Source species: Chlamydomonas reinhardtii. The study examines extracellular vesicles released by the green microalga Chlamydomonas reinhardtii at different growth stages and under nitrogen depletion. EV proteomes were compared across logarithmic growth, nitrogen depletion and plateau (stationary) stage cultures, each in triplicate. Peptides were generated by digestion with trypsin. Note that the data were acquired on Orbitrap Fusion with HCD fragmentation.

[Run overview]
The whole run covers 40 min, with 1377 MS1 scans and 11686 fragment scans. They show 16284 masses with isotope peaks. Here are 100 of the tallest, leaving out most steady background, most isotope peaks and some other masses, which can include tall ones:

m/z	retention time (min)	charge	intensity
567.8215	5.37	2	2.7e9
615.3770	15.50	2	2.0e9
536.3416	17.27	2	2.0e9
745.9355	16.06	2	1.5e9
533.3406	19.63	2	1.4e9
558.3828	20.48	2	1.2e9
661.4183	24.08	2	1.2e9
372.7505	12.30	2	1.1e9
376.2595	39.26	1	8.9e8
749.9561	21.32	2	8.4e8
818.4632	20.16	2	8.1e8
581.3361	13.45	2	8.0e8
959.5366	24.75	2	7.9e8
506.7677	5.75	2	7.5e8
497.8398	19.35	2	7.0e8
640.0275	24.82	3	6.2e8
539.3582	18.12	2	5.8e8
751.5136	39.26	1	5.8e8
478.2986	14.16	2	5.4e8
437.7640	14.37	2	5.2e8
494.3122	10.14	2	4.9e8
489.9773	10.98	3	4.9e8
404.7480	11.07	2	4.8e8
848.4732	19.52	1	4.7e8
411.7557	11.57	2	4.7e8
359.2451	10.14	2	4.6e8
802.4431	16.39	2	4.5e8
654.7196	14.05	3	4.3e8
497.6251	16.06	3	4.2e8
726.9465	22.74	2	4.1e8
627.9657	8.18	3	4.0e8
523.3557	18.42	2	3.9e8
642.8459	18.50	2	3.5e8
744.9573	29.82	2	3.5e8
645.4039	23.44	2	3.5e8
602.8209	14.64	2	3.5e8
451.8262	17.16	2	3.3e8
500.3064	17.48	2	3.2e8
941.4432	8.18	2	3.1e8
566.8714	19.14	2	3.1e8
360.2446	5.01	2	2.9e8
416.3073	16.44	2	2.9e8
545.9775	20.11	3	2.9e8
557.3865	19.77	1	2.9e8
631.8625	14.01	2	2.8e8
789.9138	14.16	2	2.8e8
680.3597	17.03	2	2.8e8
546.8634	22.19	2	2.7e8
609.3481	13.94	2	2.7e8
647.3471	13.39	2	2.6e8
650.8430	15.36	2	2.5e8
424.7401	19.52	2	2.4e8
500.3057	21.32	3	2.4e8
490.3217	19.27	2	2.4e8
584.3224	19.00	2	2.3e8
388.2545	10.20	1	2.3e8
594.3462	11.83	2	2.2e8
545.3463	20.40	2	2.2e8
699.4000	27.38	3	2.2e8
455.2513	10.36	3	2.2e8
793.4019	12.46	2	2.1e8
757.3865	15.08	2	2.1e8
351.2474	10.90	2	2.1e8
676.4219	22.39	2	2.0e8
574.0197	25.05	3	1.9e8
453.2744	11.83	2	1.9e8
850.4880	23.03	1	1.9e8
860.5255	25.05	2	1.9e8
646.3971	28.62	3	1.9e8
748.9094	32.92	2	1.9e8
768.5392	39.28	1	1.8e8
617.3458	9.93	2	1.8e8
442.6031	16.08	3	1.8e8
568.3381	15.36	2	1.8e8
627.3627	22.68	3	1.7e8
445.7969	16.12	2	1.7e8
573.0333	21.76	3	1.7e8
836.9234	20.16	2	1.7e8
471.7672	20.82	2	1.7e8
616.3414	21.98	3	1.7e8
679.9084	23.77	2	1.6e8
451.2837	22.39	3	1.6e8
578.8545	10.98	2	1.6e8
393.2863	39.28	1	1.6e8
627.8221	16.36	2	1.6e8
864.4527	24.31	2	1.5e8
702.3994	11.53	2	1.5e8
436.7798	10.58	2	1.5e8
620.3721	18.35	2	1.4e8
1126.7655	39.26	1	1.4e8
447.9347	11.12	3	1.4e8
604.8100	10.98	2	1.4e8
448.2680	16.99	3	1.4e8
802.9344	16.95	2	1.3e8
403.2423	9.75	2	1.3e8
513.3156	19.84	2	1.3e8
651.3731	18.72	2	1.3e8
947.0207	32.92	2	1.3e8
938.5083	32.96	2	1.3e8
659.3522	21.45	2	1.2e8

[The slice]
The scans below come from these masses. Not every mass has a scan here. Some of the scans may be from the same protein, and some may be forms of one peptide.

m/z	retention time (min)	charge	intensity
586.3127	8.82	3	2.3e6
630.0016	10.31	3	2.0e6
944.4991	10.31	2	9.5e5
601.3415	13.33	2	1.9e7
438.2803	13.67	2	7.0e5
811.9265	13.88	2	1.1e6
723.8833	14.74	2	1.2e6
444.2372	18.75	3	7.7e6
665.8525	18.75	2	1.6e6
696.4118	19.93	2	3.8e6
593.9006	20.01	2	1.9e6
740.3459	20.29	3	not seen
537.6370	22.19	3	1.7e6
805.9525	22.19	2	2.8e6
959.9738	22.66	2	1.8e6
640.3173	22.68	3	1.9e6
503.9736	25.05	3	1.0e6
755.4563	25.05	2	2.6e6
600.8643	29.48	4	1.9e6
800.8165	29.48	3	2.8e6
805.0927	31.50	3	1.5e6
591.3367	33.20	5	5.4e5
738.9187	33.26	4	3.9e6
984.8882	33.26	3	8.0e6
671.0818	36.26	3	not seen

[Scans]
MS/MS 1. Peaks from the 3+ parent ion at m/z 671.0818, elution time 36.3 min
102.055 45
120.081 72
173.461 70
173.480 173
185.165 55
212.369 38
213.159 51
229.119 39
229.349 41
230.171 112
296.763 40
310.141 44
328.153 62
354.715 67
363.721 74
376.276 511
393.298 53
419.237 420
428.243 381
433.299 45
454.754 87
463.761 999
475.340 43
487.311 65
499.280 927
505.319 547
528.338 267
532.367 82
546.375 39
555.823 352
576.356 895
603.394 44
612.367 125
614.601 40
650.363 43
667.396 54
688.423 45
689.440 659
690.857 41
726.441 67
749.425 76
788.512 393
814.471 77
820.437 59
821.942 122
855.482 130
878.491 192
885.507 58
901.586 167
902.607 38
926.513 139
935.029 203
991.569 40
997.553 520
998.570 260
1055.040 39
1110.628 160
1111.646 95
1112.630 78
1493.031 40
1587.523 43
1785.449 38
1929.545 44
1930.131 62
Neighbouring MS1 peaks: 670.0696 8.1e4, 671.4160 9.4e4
Ions assigned:
- 102.055: imm. E
- 185.165: int LV-CO
- 213.159: int LV
- 230.171: whole tag
- 310.141: int PTE-H2O
- 328.153: int PTE
- 376.276: y_1
- 487.311: y_2-H2O
- 505.319: y_2
- 528.338: b_4
- 576.356: y_3
- 689.440: y_4
- 726.441: b_6
- 788.512: y_5
- 855.482: b_7
- 901.586: y_6
- 926.513: b_8
- 997.553: b_9
- 1110.628: b_10
Candidates, best first:
- (tmt)-AVGAPTEAALLVLAEK(tmt)	99%

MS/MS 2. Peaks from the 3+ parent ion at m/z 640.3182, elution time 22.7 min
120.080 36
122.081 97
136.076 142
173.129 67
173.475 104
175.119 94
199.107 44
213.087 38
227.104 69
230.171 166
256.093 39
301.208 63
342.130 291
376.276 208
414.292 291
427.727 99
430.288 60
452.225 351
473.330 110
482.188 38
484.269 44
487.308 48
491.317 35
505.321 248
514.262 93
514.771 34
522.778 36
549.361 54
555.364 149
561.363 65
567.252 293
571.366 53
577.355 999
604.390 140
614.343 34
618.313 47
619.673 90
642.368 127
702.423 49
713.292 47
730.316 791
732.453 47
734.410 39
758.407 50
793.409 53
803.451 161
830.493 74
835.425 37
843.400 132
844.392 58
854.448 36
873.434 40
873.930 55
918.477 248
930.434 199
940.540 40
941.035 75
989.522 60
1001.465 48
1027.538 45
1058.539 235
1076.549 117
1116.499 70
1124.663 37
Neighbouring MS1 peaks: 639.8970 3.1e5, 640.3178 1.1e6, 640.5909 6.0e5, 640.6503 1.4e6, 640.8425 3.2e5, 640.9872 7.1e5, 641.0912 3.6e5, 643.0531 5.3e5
Ions assigned:
- 136.076: imm. Y
- 175.119: y_1
- 199.107: int PE-CO
- 227.104: int PE
- 230.171: whole tag
- 301.208: b_1
- 342.130: int PED
- 414.292: b_2
- 452.225: y_3
- 549.361: a_3
- 567.252: y_4
- 577.355: b_3
- 713.292: y_5-NH3
- 730.316: y_5
- 803.451: b_5
- 843.400: y_6
- 918.477: b_6
- 930.434: y_7
- 989.522: b_7
- 1001.465: y_8
- 1058.539: b_8-H2O
- 1076.549: b_8
- 1116.499: y_9
Candidates, best first:
- (tmt)-ALYPEDASIYDNYR	99%

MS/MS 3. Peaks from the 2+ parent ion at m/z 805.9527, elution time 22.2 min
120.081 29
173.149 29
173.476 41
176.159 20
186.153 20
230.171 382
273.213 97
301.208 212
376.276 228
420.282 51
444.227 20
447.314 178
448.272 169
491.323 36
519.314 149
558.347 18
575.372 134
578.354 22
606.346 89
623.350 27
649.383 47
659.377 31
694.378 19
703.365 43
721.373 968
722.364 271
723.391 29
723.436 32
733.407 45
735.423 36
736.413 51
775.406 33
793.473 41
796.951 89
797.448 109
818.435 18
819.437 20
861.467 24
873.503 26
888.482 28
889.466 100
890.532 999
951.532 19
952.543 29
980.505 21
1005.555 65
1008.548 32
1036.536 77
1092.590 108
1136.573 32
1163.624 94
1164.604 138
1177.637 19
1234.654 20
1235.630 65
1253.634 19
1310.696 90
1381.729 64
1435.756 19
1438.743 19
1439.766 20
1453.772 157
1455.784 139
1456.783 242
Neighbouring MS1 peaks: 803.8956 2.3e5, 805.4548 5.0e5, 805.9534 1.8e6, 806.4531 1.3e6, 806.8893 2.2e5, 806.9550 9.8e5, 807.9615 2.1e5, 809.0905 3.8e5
Ions assigned:
- 120.081: imm. F
- 230.171: whole tag
- 273.213: a_1
- 301.208: b_1
- 376.276: y_1
- 420.282: a_2
- 444.227: int PAFQ
- 447.314: y_2
- 448.272: b_2
- 491.323: a_3
- 519.314: b_3
- 558.347: y_3-NH3
- 575.372: y_3
- 578.354: a_4
- 606.346: b_4
- 703.365: b_5-H2O
- 721.373: b_5
- 793.473: y_5
- 796.951: parent-H2O²⁺
- 797.448: parent-H2O²⁺ 13C
- 861.467: a_7
- 873.503: y_6-NH3
- 889.466: b_7
- 890.532: y_6
- 1005.555: y_7
- 1036.536: b_8
- 1092.590: y_8
- 1163.624: y_9
- 1235.630: b_10
- 1310.696: y_10
Candidates, best first:
- (tmt)-AFASDPAFQAK(tmt)	99%

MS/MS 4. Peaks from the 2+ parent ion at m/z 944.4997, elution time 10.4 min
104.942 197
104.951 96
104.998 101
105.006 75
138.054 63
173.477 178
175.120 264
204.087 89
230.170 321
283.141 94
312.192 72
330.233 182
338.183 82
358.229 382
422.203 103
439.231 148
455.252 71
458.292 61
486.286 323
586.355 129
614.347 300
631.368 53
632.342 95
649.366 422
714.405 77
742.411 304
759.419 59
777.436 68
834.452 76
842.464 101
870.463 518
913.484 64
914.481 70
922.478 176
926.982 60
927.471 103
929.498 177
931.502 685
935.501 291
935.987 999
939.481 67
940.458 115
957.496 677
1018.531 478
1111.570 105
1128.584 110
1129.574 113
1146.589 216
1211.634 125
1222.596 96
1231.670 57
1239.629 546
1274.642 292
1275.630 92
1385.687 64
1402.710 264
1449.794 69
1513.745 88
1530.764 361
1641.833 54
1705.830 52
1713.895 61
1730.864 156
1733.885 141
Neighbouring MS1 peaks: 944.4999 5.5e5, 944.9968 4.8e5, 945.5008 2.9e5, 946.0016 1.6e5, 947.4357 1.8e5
Ions assigned:
- 175.120: y_1
- 230.170: whole tag
- 283.141: int PGQ
- 312.192: int PIT
- 330.233: a_1
- 338.183: y_2
- 358.229: b_1
- 422.203: y_3-NH3
- 439.231: y_3
- 458.292: a_2
- 486.286: b_2
- 586.355: a_3
- 614.347: b_3
- 632.342: y_5-NH3
- 649.366: y_5
- 714.405: a_4
- 742.411: b_4
- 759.419: y_6-H2O
- 777.436: y_6
- 834.452: y_7
- 842.464: a_5
- 870.463: b_5
- 913.484: y_8-H2O
- 914.481: y_8-NH3
- 929.498: a_6
- 931.502: y_8
- 935.501: parent-H2O²⁺
- 935.987: parent-NH3²⁺
- 939.481: b_6-H2O
- 957.496: b_6
- 1018.531: y_9
- 1111.570: b_8
- 1128.584: y_10-H2O
- 1129.574: y_10-NH3
- 1146.589: y_10
- 1211.634: a_9
- 1222.596: b_9-NH3
- 1239.629: b_9
- 1274.642: y_11
- 1385.687: y_12-NH3
- 1402.710: y_12
- 1513.745: y_13-NH3
- 1530.764: y_13
- 1713.895: b_13
Candidates, best first:
- (tmt)-QQQQQSPGQPITYR	99%

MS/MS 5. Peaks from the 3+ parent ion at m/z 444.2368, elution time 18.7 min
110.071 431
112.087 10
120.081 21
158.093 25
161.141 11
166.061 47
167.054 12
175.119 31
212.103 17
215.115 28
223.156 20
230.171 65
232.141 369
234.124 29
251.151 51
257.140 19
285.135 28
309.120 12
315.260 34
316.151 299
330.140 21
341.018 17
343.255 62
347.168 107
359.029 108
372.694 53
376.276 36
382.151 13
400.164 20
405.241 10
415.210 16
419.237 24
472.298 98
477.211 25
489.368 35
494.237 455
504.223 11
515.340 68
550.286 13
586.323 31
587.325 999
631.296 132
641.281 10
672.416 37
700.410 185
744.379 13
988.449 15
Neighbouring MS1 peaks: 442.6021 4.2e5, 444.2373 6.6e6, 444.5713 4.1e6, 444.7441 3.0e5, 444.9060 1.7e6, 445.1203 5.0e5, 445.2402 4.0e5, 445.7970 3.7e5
Ions assigned:
- 110.071: imm. H
- 112.087: imm. R-NH3
- 120.081: imm. F
- 158.093: y_1-NH3
- 175.119: y_1
- 215.115: y_2-NH3
- 223.156: int IH-CO
- 230.171: whole tag
- 232.141: y_2
- 251.151: int IH
- 257.140: int HF-CO
- 285.135: int HF
- 315.260: a_1
- 316.151: y_5²⁺
- 330.140: y_3-NH3
- 343.255: b_1
- 347.168: y_3
- 372.694: y_6²⁺
- 400.164: int HFD
- 419.237: b_5²⁺
- 472.298: b_2
- 477.211: y_4-NH3
- 494.237: y_4
- 550.286: b_7²⁺
- 587.325: b_3
- 631.296: y_5
- 672.416: a_4
- 700.410: b_4
- 744.379: y_6
- 988.449: y_8
Candidates, best first:
- (tmt)-IEDIHFDGR	99%

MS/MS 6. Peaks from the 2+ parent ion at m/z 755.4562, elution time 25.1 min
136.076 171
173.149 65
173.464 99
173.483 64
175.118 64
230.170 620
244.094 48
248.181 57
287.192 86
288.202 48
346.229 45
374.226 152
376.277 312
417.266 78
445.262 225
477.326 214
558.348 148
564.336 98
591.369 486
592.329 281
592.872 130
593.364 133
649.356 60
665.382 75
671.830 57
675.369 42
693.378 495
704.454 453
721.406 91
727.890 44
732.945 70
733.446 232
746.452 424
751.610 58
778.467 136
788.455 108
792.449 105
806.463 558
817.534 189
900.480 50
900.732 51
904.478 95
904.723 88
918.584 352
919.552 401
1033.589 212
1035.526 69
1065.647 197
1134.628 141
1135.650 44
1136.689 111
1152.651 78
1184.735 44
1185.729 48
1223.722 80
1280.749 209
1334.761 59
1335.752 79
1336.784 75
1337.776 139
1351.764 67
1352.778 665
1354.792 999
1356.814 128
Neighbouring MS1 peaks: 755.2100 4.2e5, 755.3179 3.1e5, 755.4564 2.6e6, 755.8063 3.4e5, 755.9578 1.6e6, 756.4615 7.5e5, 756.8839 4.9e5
Ions assigned:
- 230.170: whole tag
- 287.192: b_1
- 346.229: a_2
- 374.226: b_2
- 376.277: y_1
- 417.266: a_3
- 445.262: b_3
- 477.326: y_2
- 564.336: a_4
- 591.369: y_3
- 592.329: b_4
- 665.382: a_5
- 675.369: b_5-H2O
- 693.378: b_5
- 704.454: y_4
- 746.452: parent-H2O²⁺
- 778.467: a_6
- 788.455: b_6-H2O
- 806.463: b_6
- 817.534: y_5
- 918.584: y_6
- 919.552: b_7
- 1033.589: b_8
- 1065.647: y_7
- 1134.628: b_9
- 1136.689: y_8
- 1223.722: y_9
Candidates, best first:
- (tmt)-GSAFTIINTK(tmt)	99%

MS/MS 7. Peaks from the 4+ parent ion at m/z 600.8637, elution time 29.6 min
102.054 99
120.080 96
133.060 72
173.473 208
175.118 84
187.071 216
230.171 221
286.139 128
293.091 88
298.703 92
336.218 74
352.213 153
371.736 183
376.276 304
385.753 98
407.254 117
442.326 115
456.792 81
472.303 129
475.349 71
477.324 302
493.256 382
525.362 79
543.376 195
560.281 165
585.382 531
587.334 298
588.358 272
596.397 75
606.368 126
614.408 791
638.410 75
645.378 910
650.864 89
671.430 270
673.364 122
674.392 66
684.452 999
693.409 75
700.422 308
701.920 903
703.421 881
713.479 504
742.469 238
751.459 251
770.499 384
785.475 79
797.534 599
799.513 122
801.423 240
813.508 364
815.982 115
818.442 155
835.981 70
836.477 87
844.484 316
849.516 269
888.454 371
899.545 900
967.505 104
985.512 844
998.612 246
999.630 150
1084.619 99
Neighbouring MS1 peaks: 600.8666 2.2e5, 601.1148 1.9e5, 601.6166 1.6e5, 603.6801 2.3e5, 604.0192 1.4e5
Ions assigned:
- 102.054: imm. E
- 187.071: int GE
- 230.171: whole tag
- 286.139: int VGE
- 352.213: y_4²⁺
- 376.276: y_1
- 442.326: b_2
- 477.324: y_2
- 525.362: b_3-H2O
- 543.376: b_3
- 587.334: int NK(tmt)D
- 588.358: y_6²⁺
- 596.397: b_4-H2O
- 606.368: y_3
- 614.408: b_4
- 645.378: y_7²⁺
- 693.409: y_8-NH3²⁺
- 700.422: int INK(tmt)D
- 701.920: y_8²⁺
- 703.421: y_4
- 713.479: b_5
- 751.459: y_9²⁺
- 770.499: b_6
- 801.423: y_5-NH3
- 815.982: y_10²⁺
- 818.442: y_5
- 835.981: y_11-NH3²⁺
- 836.477: y_11-NH3²⁺ 13C
- 844.484: y_11²⁺
- 849.516: b_12²⁺
- 899.545: b_7
- 998.612: b_8
Candidates, best first:
- (tmt)-LVTAVGEVINK(tmt)DPETK(tmt)	99%

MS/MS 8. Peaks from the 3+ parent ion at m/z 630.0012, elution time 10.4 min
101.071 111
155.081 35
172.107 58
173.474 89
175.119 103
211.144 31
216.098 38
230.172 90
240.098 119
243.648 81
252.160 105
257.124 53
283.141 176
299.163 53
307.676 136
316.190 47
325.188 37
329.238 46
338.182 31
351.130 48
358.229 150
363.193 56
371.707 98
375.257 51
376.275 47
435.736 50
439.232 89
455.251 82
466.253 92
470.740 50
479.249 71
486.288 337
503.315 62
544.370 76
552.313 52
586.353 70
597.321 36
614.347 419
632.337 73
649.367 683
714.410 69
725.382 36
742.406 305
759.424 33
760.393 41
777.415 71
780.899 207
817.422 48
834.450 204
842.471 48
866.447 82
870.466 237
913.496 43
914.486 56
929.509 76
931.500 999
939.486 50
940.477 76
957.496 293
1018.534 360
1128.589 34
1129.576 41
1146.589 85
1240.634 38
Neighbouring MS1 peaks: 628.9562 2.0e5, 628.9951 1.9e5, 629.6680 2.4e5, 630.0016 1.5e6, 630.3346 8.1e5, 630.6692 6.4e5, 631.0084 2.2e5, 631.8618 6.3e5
Same neutral mass as scan 4, in a different charge state and at about the same time. Shared peaks include scan 4's y_1, y_2, y_3, y_5, y_7, y_8, y_9 and y_10.
Ions assigned:
- 101.071: imm. Q
- 155.081: int PG
- 175.119: y_1
- 211.144: int PI
- 216.098: int QS
- 230.172: whole tag
- 257.124: int QQ
- 283.141: int PGQ
- 325.188: y_5²⁺
- 338.182: y_2
- 358.229: b_1
- 439.232: y_3
- 466.253: y_8²⁺
- 486.288: b_2
- 552.313: y_4
- 586.353: a_3
- 597.321: b_3-NH3
- 614.347: b_3
- 632.337: y_5-NH3
- 649.367: y_5
- 714.410: a_4
- 725.382: b_4-NH3
- 742.406: b_4
- 760.393: y_6-NH3
- 817.422: y_7-NH3
- 834.450: y_7
- 842.471: a_5
- 870.466: b_5
- 913.496: y_8-H2O
- 931.500: y_8
- 939.486: b_6-H2O
- 940.477: b_6-NH3
- 957.496: b_6
- 1018.534: y_9
- 1128.589: y_10-H2O
- 1129.576: y_10-NH3
- 1146.589: y_10
Candidates, best first:
- (tmt)-QQQQQSPGQPITYR	99%

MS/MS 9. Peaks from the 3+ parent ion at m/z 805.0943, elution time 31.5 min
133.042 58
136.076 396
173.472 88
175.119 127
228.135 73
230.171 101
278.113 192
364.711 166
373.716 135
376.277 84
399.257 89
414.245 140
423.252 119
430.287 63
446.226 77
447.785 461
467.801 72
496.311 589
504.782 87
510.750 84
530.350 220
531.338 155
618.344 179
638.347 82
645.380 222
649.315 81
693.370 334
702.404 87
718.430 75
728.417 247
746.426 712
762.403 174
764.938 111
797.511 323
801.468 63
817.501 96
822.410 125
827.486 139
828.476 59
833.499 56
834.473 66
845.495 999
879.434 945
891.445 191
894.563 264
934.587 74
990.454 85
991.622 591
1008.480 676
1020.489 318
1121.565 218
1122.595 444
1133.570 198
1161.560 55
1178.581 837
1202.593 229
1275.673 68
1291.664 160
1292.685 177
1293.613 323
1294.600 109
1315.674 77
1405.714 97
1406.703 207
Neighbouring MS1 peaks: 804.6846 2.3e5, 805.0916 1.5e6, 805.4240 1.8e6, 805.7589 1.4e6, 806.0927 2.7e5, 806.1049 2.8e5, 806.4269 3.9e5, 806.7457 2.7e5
Ions assigned:
- 136.076: imm. Y
- 175.119: y_1
- 228.135: int NL
- 230.171: whole tag
- 278.113: int YN
- 430.287: b_2
- 531.338: b_3
- 645.380: b_4
- 693.370: y_6
- 718.430: a_5
- 728.417: b_5-H2O
- 746.426: b_5
- 817.501: a_6
- 822.410: y_7
- 827.486: b_6-H2O
- 828.476: b_6-NH3
- 845.495: b_6
- 879.434: y_8
- 990.454: y_9-H2O
- 1008.480: y_9
- 1121.565: y_10
- 1122.595: b_8
- 1161.560: y_11-NH3
- 1178.581: y_11
- 1275.673: b_10-NH3
- 1291.664: y_12
- 1405.714: y_13
Candidates, best first:
- (tmt)-SLTNTVYNLGLEGEYGNALR	99%

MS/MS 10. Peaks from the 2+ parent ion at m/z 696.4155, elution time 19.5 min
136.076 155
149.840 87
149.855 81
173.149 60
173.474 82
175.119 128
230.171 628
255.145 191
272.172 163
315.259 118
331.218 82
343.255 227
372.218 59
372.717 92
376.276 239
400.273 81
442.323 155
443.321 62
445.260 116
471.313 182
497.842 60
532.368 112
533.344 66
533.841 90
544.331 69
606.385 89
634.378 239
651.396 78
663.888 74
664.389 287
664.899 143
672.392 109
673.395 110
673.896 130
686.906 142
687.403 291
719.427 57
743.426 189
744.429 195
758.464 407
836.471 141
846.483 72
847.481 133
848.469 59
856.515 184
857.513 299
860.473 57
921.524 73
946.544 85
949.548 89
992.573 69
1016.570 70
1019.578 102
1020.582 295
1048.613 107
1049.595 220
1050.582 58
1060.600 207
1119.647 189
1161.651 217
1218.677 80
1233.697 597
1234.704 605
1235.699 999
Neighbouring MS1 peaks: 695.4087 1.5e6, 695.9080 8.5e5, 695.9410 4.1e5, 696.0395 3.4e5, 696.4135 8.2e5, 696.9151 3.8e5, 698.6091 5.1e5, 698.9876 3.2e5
Ions assigned:
- 136.076: imm. Y
- 230.171: whole tag
- 315.259: a_1
- 343.255: b_1
- 376.276: y_1
- 400.273: b_2
- 443.321: a_3
- 471.313: b_3
- 532.368: y_3
- 606.385: a_4
- 634.378: b_4
- 758.464: y_5
- 860.473: b_6
- 921.524: y_6
- 992.573: y_7
- 1016.570: b_8
- 1049.595: y_8
Candidates, best first:
- (tmt)-LGAYPEGVK(tmt)	90%

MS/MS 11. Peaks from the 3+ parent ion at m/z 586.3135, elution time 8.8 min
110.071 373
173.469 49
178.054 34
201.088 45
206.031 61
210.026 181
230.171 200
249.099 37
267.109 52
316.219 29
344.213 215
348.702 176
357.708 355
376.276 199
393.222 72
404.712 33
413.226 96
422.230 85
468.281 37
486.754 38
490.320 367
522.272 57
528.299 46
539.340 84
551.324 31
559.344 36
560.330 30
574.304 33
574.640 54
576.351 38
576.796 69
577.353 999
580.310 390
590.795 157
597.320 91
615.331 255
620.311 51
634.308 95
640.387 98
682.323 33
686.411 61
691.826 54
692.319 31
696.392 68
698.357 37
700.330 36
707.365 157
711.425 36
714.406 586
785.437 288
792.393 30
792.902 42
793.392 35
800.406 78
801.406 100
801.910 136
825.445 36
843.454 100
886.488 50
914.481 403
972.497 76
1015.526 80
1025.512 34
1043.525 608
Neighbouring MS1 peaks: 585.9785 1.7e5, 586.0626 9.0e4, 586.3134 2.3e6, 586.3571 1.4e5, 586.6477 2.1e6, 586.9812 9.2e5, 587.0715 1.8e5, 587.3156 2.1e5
Ions assigned:
- 110.071: imm. H
- 201.088: int AE
- 230.171: whole tag
- 249.099: int EH-H2O
- 267.109: int EH
- 316.219: a_1
- 344.213: b_1
- 348.702: y_4-H2O²⁺
- 357.708: y_4²⁺
- 376.276: y_1
- 413.226: y_5-H2O²⁺
- 422.230: y_5²⁺
- 486.754: y_6²⁺
- 490.320: y_2
- 522.272: y_7²⁺
- 528.299: b_3
- 559.344: y_3-H2O
- 560.330: y_3-NH3
- 577.353: y_3
- 580.310: parent-H2O³⁺
- 590.795: b_9²⁺
- 597.320: b_4-H2O
- 615.331: b_4
- 634.308: b_10²⁺
- 682.323: b_11-H2O²⁺
- 696.392: b_5-H2O
- 698.357: y_11-H2O²⁺
- 707.365: y_11²⁺
- 714.406: b_5
- 785.437: b_6
- 825.445: y_5-H2O
- 843.454: y_5
- 886.488: a_7
- 914.481: b_7
- 972.497: y_6
- 1015.526: a_8
- 1025.512: b_8-H2O
- 1043.525: b_8
Candidates, best first:
- (tmt)-NPSSVAEEHSNK(tmt)	99%

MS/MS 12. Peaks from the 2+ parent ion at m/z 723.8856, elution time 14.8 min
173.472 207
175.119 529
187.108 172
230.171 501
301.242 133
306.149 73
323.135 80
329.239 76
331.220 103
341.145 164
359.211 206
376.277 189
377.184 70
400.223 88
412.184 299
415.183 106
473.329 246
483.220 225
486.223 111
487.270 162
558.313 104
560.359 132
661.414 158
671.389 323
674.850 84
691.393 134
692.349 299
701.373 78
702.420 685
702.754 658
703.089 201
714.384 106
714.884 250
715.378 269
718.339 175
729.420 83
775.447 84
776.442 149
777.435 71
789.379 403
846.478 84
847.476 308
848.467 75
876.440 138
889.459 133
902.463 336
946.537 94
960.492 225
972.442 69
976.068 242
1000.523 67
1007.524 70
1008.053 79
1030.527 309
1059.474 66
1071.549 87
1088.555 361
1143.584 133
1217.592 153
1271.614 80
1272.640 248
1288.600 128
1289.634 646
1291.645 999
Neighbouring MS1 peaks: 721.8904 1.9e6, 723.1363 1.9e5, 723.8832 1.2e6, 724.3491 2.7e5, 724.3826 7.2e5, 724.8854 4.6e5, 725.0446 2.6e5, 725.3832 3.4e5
Ions assigned:
- 175.119: y_1
- 230.171: whole tag
- 331.220: a_1
- 359.211: b_1
- 400.223: y_3-NH3
- 487.270: b_2
- 558.313: b_3
- 714.884: parent-H2O²⁺
- 715.378: parent-NH3²⁺
- 718.339: b_4
- 729.420: y_6
- 789.379: b_5
- 889.459: y_7
- 902.463: b_6
- 960.492: y_8
- 1030.527: b_7
- 1088.555: y_9
- 1143.584: b_8
- 1272.640: b_9
Candidates, best first:
- (tmt)-EQAC(cam)ALQLER	99%

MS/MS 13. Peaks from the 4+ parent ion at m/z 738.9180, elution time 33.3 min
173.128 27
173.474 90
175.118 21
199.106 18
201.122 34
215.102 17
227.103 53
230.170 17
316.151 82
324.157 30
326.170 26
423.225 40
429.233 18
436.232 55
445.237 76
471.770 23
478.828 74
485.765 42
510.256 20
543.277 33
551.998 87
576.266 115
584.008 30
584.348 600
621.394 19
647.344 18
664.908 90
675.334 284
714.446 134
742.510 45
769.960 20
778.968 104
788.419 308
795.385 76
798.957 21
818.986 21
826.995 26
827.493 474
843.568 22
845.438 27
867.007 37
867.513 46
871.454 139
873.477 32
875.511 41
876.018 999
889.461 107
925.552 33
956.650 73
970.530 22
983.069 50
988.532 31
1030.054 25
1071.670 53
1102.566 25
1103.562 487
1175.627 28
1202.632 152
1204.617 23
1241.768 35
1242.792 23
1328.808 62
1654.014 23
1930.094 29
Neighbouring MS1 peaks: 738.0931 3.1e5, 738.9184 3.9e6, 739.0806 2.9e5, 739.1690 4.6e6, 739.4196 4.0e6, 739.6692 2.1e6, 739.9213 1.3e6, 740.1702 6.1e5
Ions assigned:
- 173.128: int TV-CO
- 175.118: y_1
- 199.106: int TP
- 201.122: int TV
- 215.102: int VD
- 227.103: int PE
- 230.170: whole tag
- 316.151: int TVD
- 324.157: int PPE
- 326.170: int PEV
- 423.225: int VPPE
- 429.233: int LTVD
- 478.828: y_6²⁺
- 510.256: int PPEVS
- 551.998: y_13³⁺
- 576.266: b_3
- 584.348: y_14³⁺
- 621.394: y_9²⁺
- 647.344: a_4
- 664.908: y_10²⁺
- 675.334: b_4
- 714.446: y_11²⁺
- 742.510: y_4
- 769.960: y_12-H2O²⁺
- 778.968: y_12²⁺
- 788.419: b_5
- 818.986: y_13-NH3²⁺
- 827.493: y_13²⁺
- 843.568: y_5
- 867.007: y_14-H2O²⁺
- 867.513: y_14-NH3²⁺
- 871.454: b_6-H2O
- 876.018: y_14²⁺
- 889.461: b_6
- 925.552: y_15²⁺
- 956.650: y_6
- 970.530: b_7-H2O
- 983.069: y_16²⁺
- 988.532: b_7
- 1071.670: y_7
- 1103.562: b_8
- 1202.632: b_9
- 1241.768: y_9
- 1328.808: y_10
Candidates, best first:
- (tmt)-C(cam)GEVLTVDVPPEVSGIDLTPLK(tmt)R	99%

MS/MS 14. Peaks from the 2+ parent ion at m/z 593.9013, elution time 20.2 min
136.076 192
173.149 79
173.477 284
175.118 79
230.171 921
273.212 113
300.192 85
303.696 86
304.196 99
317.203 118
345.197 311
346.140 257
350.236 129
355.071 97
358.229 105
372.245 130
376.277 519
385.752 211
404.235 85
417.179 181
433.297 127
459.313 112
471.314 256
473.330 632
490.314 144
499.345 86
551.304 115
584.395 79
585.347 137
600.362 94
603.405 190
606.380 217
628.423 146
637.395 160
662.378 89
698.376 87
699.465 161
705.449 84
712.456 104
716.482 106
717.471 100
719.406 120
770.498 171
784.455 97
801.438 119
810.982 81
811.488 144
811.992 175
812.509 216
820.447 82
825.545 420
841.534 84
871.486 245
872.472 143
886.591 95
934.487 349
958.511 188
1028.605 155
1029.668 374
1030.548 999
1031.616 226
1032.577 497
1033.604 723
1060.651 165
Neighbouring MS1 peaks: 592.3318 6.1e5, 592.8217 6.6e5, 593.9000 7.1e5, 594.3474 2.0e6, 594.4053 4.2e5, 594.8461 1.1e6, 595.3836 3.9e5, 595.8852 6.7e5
Ions assigned:
- 230.171: whole tag
- 273.212: a_1
- 350.236: y_5-NH3²⁺
- 372.245: b_2
- 376.277: y_1
- 471.314: b_3
- 584.395: b_4
- 603.405: y_4
- 699.465: y_5-NH3
- 712.456: b_6
- 716.482: y_5
- 886.591: y_7
Candidates, best first:
- (tmt)-AAVLGAVK(tmt)	90%
Further peaks fit a co-eluting peptide: (tmt)-SSFFGGK(tmt), 2+, precursor 594.35. Ions: b_2 404.235, y_2 433.297, b_3 551.304, b_4 698.376, y_5 784.455, y_6 871.486

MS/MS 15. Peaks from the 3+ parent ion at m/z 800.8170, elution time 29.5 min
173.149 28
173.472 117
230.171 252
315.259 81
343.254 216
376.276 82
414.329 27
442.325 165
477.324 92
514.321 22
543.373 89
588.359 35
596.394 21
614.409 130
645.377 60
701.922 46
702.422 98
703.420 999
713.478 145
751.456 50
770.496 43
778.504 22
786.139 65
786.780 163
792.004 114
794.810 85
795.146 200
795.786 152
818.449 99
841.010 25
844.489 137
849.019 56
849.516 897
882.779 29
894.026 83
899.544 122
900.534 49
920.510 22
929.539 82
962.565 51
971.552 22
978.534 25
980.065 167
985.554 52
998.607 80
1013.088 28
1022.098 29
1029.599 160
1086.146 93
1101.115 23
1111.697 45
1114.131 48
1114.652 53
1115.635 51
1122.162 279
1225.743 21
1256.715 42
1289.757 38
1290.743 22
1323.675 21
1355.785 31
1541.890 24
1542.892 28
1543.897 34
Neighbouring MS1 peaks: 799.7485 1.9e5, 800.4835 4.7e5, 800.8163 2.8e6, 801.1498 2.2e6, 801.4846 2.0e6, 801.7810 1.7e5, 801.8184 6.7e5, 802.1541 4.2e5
The same neutral mass as scan 7, in a different charge state and at about the same time. Recurring here: scan 7's y_2, y_4, y_5, y_6²⁺, y_7²⁺, y_8²⁺, y_9²⁺ and y_11²⁺.
Ions assigned:
- 230.171: whole tag
- 315.259: a_1
- 343.254: b_1
- 376.276: y_1
- 414.329: a_2
- 442.325: b_2
- 477.324: y_2
- 543.373: b_3
- 588.359: y_6²⁺
- 596.394: b_4-H2O
- 614.409: b_4
- 645.377: y_7²⁺
- 701.922: y_8²⁺
- 703.420: y_4
- 713.478: b_5
- 751.456: y_9²⁺
- 770.496: b_6
- 792.004: b_11²⁺
- 794.810: parent-H2O³⁺
- 795.146: parent-NH3³⁺
- 818.449: y_5
- 841.010: b_12-NH3²⁺
- 844.489: y_11²⁺
- 849.516: b_12²⁺
- 894.026: y_12²⁺
- 899.544: b_7
- 929.539: y_13²⁺
- 962.565: b_14²⁺
- 971.552: y_14-NH3²⁺
- 980.065: y_14²⁺
- 998.607: b_8
- 1013.088: b_15²⁺
- 1029.599: y_15²⁺
- 1111.697: b_9
- 1225.743: b_10
- 1289.757: y_7
Candidates, best first:
- (tmt)-LVTAVGEVINK(tmt)DPETK(tmt)	99%

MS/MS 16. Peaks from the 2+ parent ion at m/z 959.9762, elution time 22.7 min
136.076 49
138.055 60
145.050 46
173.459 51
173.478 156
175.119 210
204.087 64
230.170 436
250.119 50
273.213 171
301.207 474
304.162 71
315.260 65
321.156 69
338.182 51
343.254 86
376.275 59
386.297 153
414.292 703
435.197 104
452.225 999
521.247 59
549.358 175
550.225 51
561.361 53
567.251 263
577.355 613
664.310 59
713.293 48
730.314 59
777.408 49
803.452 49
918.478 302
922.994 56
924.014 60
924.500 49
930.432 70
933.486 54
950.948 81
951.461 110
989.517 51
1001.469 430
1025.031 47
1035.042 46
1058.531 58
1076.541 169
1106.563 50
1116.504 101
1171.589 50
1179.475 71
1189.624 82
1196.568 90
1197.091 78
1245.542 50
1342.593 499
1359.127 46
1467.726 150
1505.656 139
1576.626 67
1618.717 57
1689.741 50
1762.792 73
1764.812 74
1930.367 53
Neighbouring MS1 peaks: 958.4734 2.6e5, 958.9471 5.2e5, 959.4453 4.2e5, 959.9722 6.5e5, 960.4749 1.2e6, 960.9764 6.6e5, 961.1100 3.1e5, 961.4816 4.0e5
Same neutral mass as scan 2, at another charge and at about the same time. Shared peaks include scan 2's b_8, y_1, y_3, y_4, y_5, y_7, y_8 and y_9.
Ions assigned:
- 136.076: imm. Y
- 175.119: y_1
- 230.170: whole tag
- 273.213: a_1
- 301.207: b_1
- 321.156: y_2-NH3
- 338.182: y_2
- 386.297: a_2
- 414.292: b_2
- 435.197: y_3-NH3
- 452.225: y_3
- 549.358: a_3
- 550.225: y_4-NH3
- 567.251: y_4
- 577.355: b_3
- 713.293: y_5-NH3
- 730.314: y_5
- 803.452: b_5
- 918.478: b_6
- 930.432: y_7
- 951.461: parent-NH3²⁺
- 989.517: b_7
- 1001.469: y_8
- 1058.531: b_8-H2O
- 1076.541: b_8
- 1116.504: y_9
- 1189.624: b_9
- 1245.542: y_10
- 1342.593: y_11
- 1467.726: b_11
- 1505.656: y_12
Candidates, best first:
- (tmt)-ALYPEDASIYDNYR	99%

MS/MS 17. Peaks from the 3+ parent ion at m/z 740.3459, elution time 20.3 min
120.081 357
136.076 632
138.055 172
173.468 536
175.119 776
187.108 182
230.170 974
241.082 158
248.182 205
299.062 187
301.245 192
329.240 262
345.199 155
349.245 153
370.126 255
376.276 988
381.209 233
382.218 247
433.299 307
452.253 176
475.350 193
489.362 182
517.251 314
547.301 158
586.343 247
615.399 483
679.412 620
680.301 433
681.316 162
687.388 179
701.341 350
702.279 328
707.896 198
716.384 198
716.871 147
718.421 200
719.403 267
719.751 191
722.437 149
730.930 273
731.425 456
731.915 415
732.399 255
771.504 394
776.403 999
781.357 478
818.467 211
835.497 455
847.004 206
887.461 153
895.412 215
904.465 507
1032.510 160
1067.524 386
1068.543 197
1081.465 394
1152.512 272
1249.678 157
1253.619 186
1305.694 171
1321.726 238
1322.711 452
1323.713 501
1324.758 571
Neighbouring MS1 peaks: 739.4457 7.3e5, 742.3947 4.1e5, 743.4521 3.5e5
Ions assigned:
- 136.076: imm. Y
- 175.119: y_1
- 230.170: whole tag
- 345.199: b_1
- 517.251: b_3
- 547.301: y_4
- 680.301: b_4
- 776.403: y_7
- 781.357: b_5
- 895.412: b_6
- 904.465: y_8
- 1067.524: y_9
- 1081.465: b_8
- 1152.512: b_9
Candidates, best first:
- (tmt)-N(deam)GDYTNADAYQGTAWSVR	99%

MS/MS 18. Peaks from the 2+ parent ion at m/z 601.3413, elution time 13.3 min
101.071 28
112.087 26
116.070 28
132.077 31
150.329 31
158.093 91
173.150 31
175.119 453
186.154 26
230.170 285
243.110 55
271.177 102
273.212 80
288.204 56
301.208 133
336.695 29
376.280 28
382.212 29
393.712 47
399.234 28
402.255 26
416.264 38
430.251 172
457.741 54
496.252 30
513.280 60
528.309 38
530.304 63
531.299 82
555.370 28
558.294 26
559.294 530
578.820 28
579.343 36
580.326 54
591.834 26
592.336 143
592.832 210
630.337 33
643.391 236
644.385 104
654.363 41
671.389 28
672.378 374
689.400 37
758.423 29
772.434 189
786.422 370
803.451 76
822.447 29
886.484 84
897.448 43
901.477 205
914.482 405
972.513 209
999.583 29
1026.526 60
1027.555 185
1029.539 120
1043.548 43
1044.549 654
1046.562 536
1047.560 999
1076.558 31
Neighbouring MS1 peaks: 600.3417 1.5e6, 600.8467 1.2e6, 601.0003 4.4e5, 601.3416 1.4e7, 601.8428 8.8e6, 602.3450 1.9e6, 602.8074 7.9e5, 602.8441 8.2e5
Ions assigned:
- 101.071: imm. Q
- 112.087: imm. R-NH3
- 158.093: y_1-NH3
- 175.119: y_1
- 230.170: whole tag
- 243.110: int NQ
- 271.177: y_2-NH3
- 273.212: a_1
- 288.204: y_2
- 301.208: b_1
- 399.234: y_3-NH3
- 402.255: a_2
- 416.264: y_3
- 430.251: b_2
- 513.280: y_4-NH3
- 530.304: y_4
- 531.299: a_3
- 559.294: b_3
- 592.336: parent-H2O²⁺
- 592.832: parent-NH3²⁺
- 643.391: y_5
- 644.385: a_4
- 654.363: b_4-H2O
- 672.378: b_4
- 758.423: a_5
- 772.434: y_6
- 786.422: b_5
- 886.484: a_6
- 897.448: b_6-NH3
- 901.477: y_7
- 914.482: b_6
Candidates, best first:
- (tmt)-AEEINQLR	99%

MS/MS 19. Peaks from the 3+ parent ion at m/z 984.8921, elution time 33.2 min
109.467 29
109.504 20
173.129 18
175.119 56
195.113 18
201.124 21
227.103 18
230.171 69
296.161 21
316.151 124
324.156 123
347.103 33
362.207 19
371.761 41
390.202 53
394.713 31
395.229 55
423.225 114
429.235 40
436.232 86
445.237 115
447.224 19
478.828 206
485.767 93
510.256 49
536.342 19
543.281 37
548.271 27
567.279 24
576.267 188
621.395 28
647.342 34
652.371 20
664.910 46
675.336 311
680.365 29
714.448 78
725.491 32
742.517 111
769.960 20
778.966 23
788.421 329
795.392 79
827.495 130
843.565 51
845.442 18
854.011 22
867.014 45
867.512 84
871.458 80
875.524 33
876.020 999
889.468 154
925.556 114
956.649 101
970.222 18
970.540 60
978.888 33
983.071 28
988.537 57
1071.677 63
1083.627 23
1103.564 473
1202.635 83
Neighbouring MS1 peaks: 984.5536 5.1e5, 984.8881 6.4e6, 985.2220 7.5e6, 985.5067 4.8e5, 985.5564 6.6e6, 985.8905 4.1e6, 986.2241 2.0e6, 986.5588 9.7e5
Same neutral mass as scan 13, at another charge and at about the same time. Shared peaks include scan 13's y_9²⁺, y_10²⁺, y_11²⁺, y_12²⁺, y_13²⁺, y_14²⁺, y_15²⁺ and y_16²⁺.
Ions assigned:
- 173.129: int TV-CO
- 175.119: y_1
- 195.113: int PP
- 201.124: int TV
- 227.103: int PE
- 230.171: whole tag
- 316.151: int TVD
- 324.156: int PPE
- 362.207: a_1
- 371.761: y_4²⁺
- 390.202: b_1
- 423.225: int VPPE
- 429.235: int LTVD
- 447.224: b_2
- 478.828: y_6²⁺
- 510.256: int PPEVS
- 536.342: y_7²⁺
- 548.271: a_3
- 567.279: int PPEVSG
- 576.267: b_3
- 621.395: y_9²⁺
- 647.342: a_4
- 664.910: y_10²⁺
- 675.336: b_4
- 714.448: y_11²⁺
- 725.491: y_4-NH3
- 742.517: y_4
- 769.960: y_12-H2O²⁺
- 778.966: y_12²⁺
- 788.421: b_5
- 827.495: y_13²⁺
- 843.565: y_5
- 867.014: y_14-H2O²⁺
- 867.512: y_14-NH3²⁺
- 871.458: b_6-H2O
- 876.020: y_14²⁺
- 889.468: b_6
- 925.556: y_15²⁺
- 956.649: y_6
- 978.888: parent-H2O³⁺
- 983.071: y_16²⁺
- 988.537: b_7
- 1071.677: y_7
- 1103.564: b_8
- 1202.635: b_9
Candidates, best first:
- (tmt)-C(cam)GEVLTVDVPPEVSGIDLTPLK(tmt)R	99%

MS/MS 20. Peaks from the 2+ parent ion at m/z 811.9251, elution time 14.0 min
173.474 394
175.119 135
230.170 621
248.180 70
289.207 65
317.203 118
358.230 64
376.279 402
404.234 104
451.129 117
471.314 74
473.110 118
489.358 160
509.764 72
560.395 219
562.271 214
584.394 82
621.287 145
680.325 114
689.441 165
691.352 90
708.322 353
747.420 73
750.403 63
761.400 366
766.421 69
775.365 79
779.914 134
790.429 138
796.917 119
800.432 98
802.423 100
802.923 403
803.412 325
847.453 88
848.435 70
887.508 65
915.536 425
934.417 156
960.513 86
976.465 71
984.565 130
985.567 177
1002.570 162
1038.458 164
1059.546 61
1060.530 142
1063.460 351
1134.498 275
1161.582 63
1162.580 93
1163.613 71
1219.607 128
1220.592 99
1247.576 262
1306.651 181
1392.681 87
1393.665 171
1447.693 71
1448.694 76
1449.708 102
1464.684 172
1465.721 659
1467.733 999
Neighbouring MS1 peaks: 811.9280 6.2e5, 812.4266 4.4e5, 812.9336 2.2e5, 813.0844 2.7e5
Ions assigned:
- 230.170: whole tag
- 289.207: a_1
- 317.203: b_1
- 376.279: y_1
- 404.234: b_2
- 489.358: y_2
- 560.395: y_3
- 621.287: b_4
- 680.325: a_5
- 689.441: y_4
- 708.322: b_5
- 802.923: parent-H2O²⁺
- 803.412: parent-NH3²⁺
- 915.536: y_6
- 934.417: b_7
- 984.565: y_7-H2O
- 1002.570: y_7
- 1063.460: b_8
- 1134.498: b_9
- 1219.607: y_9
- 1247.576: b_10
- 1306.651: y_10
Candidates, best first:
- (tmt)-SSGC(cam)SPEEALK(tmt)	99%

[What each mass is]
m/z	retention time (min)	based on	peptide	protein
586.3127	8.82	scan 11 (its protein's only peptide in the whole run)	(tmt)-NPSSVAEEHSNK(tmt)	tufA (rests on one peptide)
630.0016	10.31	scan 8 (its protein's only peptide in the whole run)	(tmt)-QQQQQSPGQPITYR	Peptidase C14 caspase domain-containing protein (A8IRH4) (rests on one peptide)
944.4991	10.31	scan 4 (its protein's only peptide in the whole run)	(tmt)-QQQQQSPGQPITYR	Peptidase C14 caspase domain-containing protein (A8IRH4) (rests on one peptide)
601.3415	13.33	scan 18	(tmt)-AEEINQLR	PHOA
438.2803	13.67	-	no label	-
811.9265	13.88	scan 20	(tmt)-SSGC(cam)SPEEALK(tmt)	Uncharacterized protein (A0A2K3DF11)
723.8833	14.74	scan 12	(tmt)-EQAC(cam)ALQLER	Uncharacterized protein (A0A2K3DF11)
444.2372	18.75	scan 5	(tmt)-IEDIHFDGR	Uncharacterized protein (A0A2K3CPG2)
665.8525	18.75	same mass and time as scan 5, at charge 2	(tmt)-IEDIHFDGR	Uncharacterized protein (A0A2K3CPG2)
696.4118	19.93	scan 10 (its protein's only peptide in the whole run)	(tmt)-LGAYPEGVK(tmt)	STI1 domain-containing protein (A0A2K3DY96) (rests on one peptide)
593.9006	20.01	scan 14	(tmt)-AAVLGAVK(tmt)	P-type Ca(2+) transporter (A0A2K3DSH1)
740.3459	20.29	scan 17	(tmt)-N(deam)GDYTNADAYQGTAWSVR	PHOA
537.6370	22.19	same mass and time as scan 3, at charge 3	(tmt)-AFASDPAFQAK(tmt)	PHOA
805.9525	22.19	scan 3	(tmt)-AFASDPAFQAK(tmt)	PHOA
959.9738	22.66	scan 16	(tmt)-ALYPEDASIYDNYR	Uncharacterized protein (A0A2K3CPG2)
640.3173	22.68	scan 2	(tmt)-ALYPEDASIYDNYR	Uncharacterized protein (A0A2K3CPG2)
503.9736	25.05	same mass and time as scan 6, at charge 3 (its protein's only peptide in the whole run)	(tmt)-GSAFTIINTK(tmt)	Protein kinase domain-containing protein (A0A2K3CRL8) (rests on one peptide)
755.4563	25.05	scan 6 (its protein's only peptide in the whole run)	(tmt)-GSAFTIINTK(tmt)	Protein kinase domain-containing protein (A0A2K3CRL8) (rests on one peptide)
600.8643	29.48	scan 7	(tmt)-LVTAVGEVINK(tmt)DPETK(tmt)	PHOA
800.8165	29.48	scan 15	(tmt)-LVTAVGEVINK(tmt)DPETK(tmt)	PHOA
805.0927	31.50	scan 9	(tmt)-SLTNTVYNLGLEGEYGNALR	PHOA
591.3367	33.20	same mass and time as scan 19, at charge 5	(tmt)-C(cam)GEVLTVDVPPEVSGIDLTPLK(tmt)R	Uncharacterized protein (A0A2K3CPG2)
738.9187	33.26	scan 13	(tmt)-C(cam)GEVLTVDVPPEVSGIDLTPLK(tmt)R	Uncharacterized protein (A0A2K3CPG2)
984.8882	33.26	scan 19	(tmt)-C(cam)GEVLTVDVPPEVSGIDLTPLK(tmt)R	Uncharacterized protein (A0A2K3CPG2)
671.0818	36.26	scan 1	(tmt)-AVGAPTEAALLVLAEK(tmt)	P-type Ca(2+) transporter (A0A2K3DSH1)

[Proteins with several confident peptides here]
- Scans 1 and 14: 2 peptides of P-type Ca(2+) transporter (CHLRE_05g242350v5, A0A2K3DSH1). These scans cover residues 445-460 and 556-563 of its 1064 residues.
- Scans 2, 5, 13, 16 and 19: 3 peptides of Uncharacterized protein (CHLRE_17g708750v5, A0A2K3CPG2). These scans cover residues 225-247 and 284-306 of its 314 residues.
- Scans 3, 7, 9, 15, 17 and 18: 5 peptides of Alpha-1,4 glucan phosphorylase (PHOA, Q2VA40). These scans cover residues 72-89, 123-142, 559-569, 662-677 and 755-762 of its 872 residues.
- Scans 12 and 20: 2 peptides of Uncharacterized protein (CHLRE_09g400923v5, A0A2K3DF11). These scans cover residues 199-209 and 855-864 of its 1039 residues.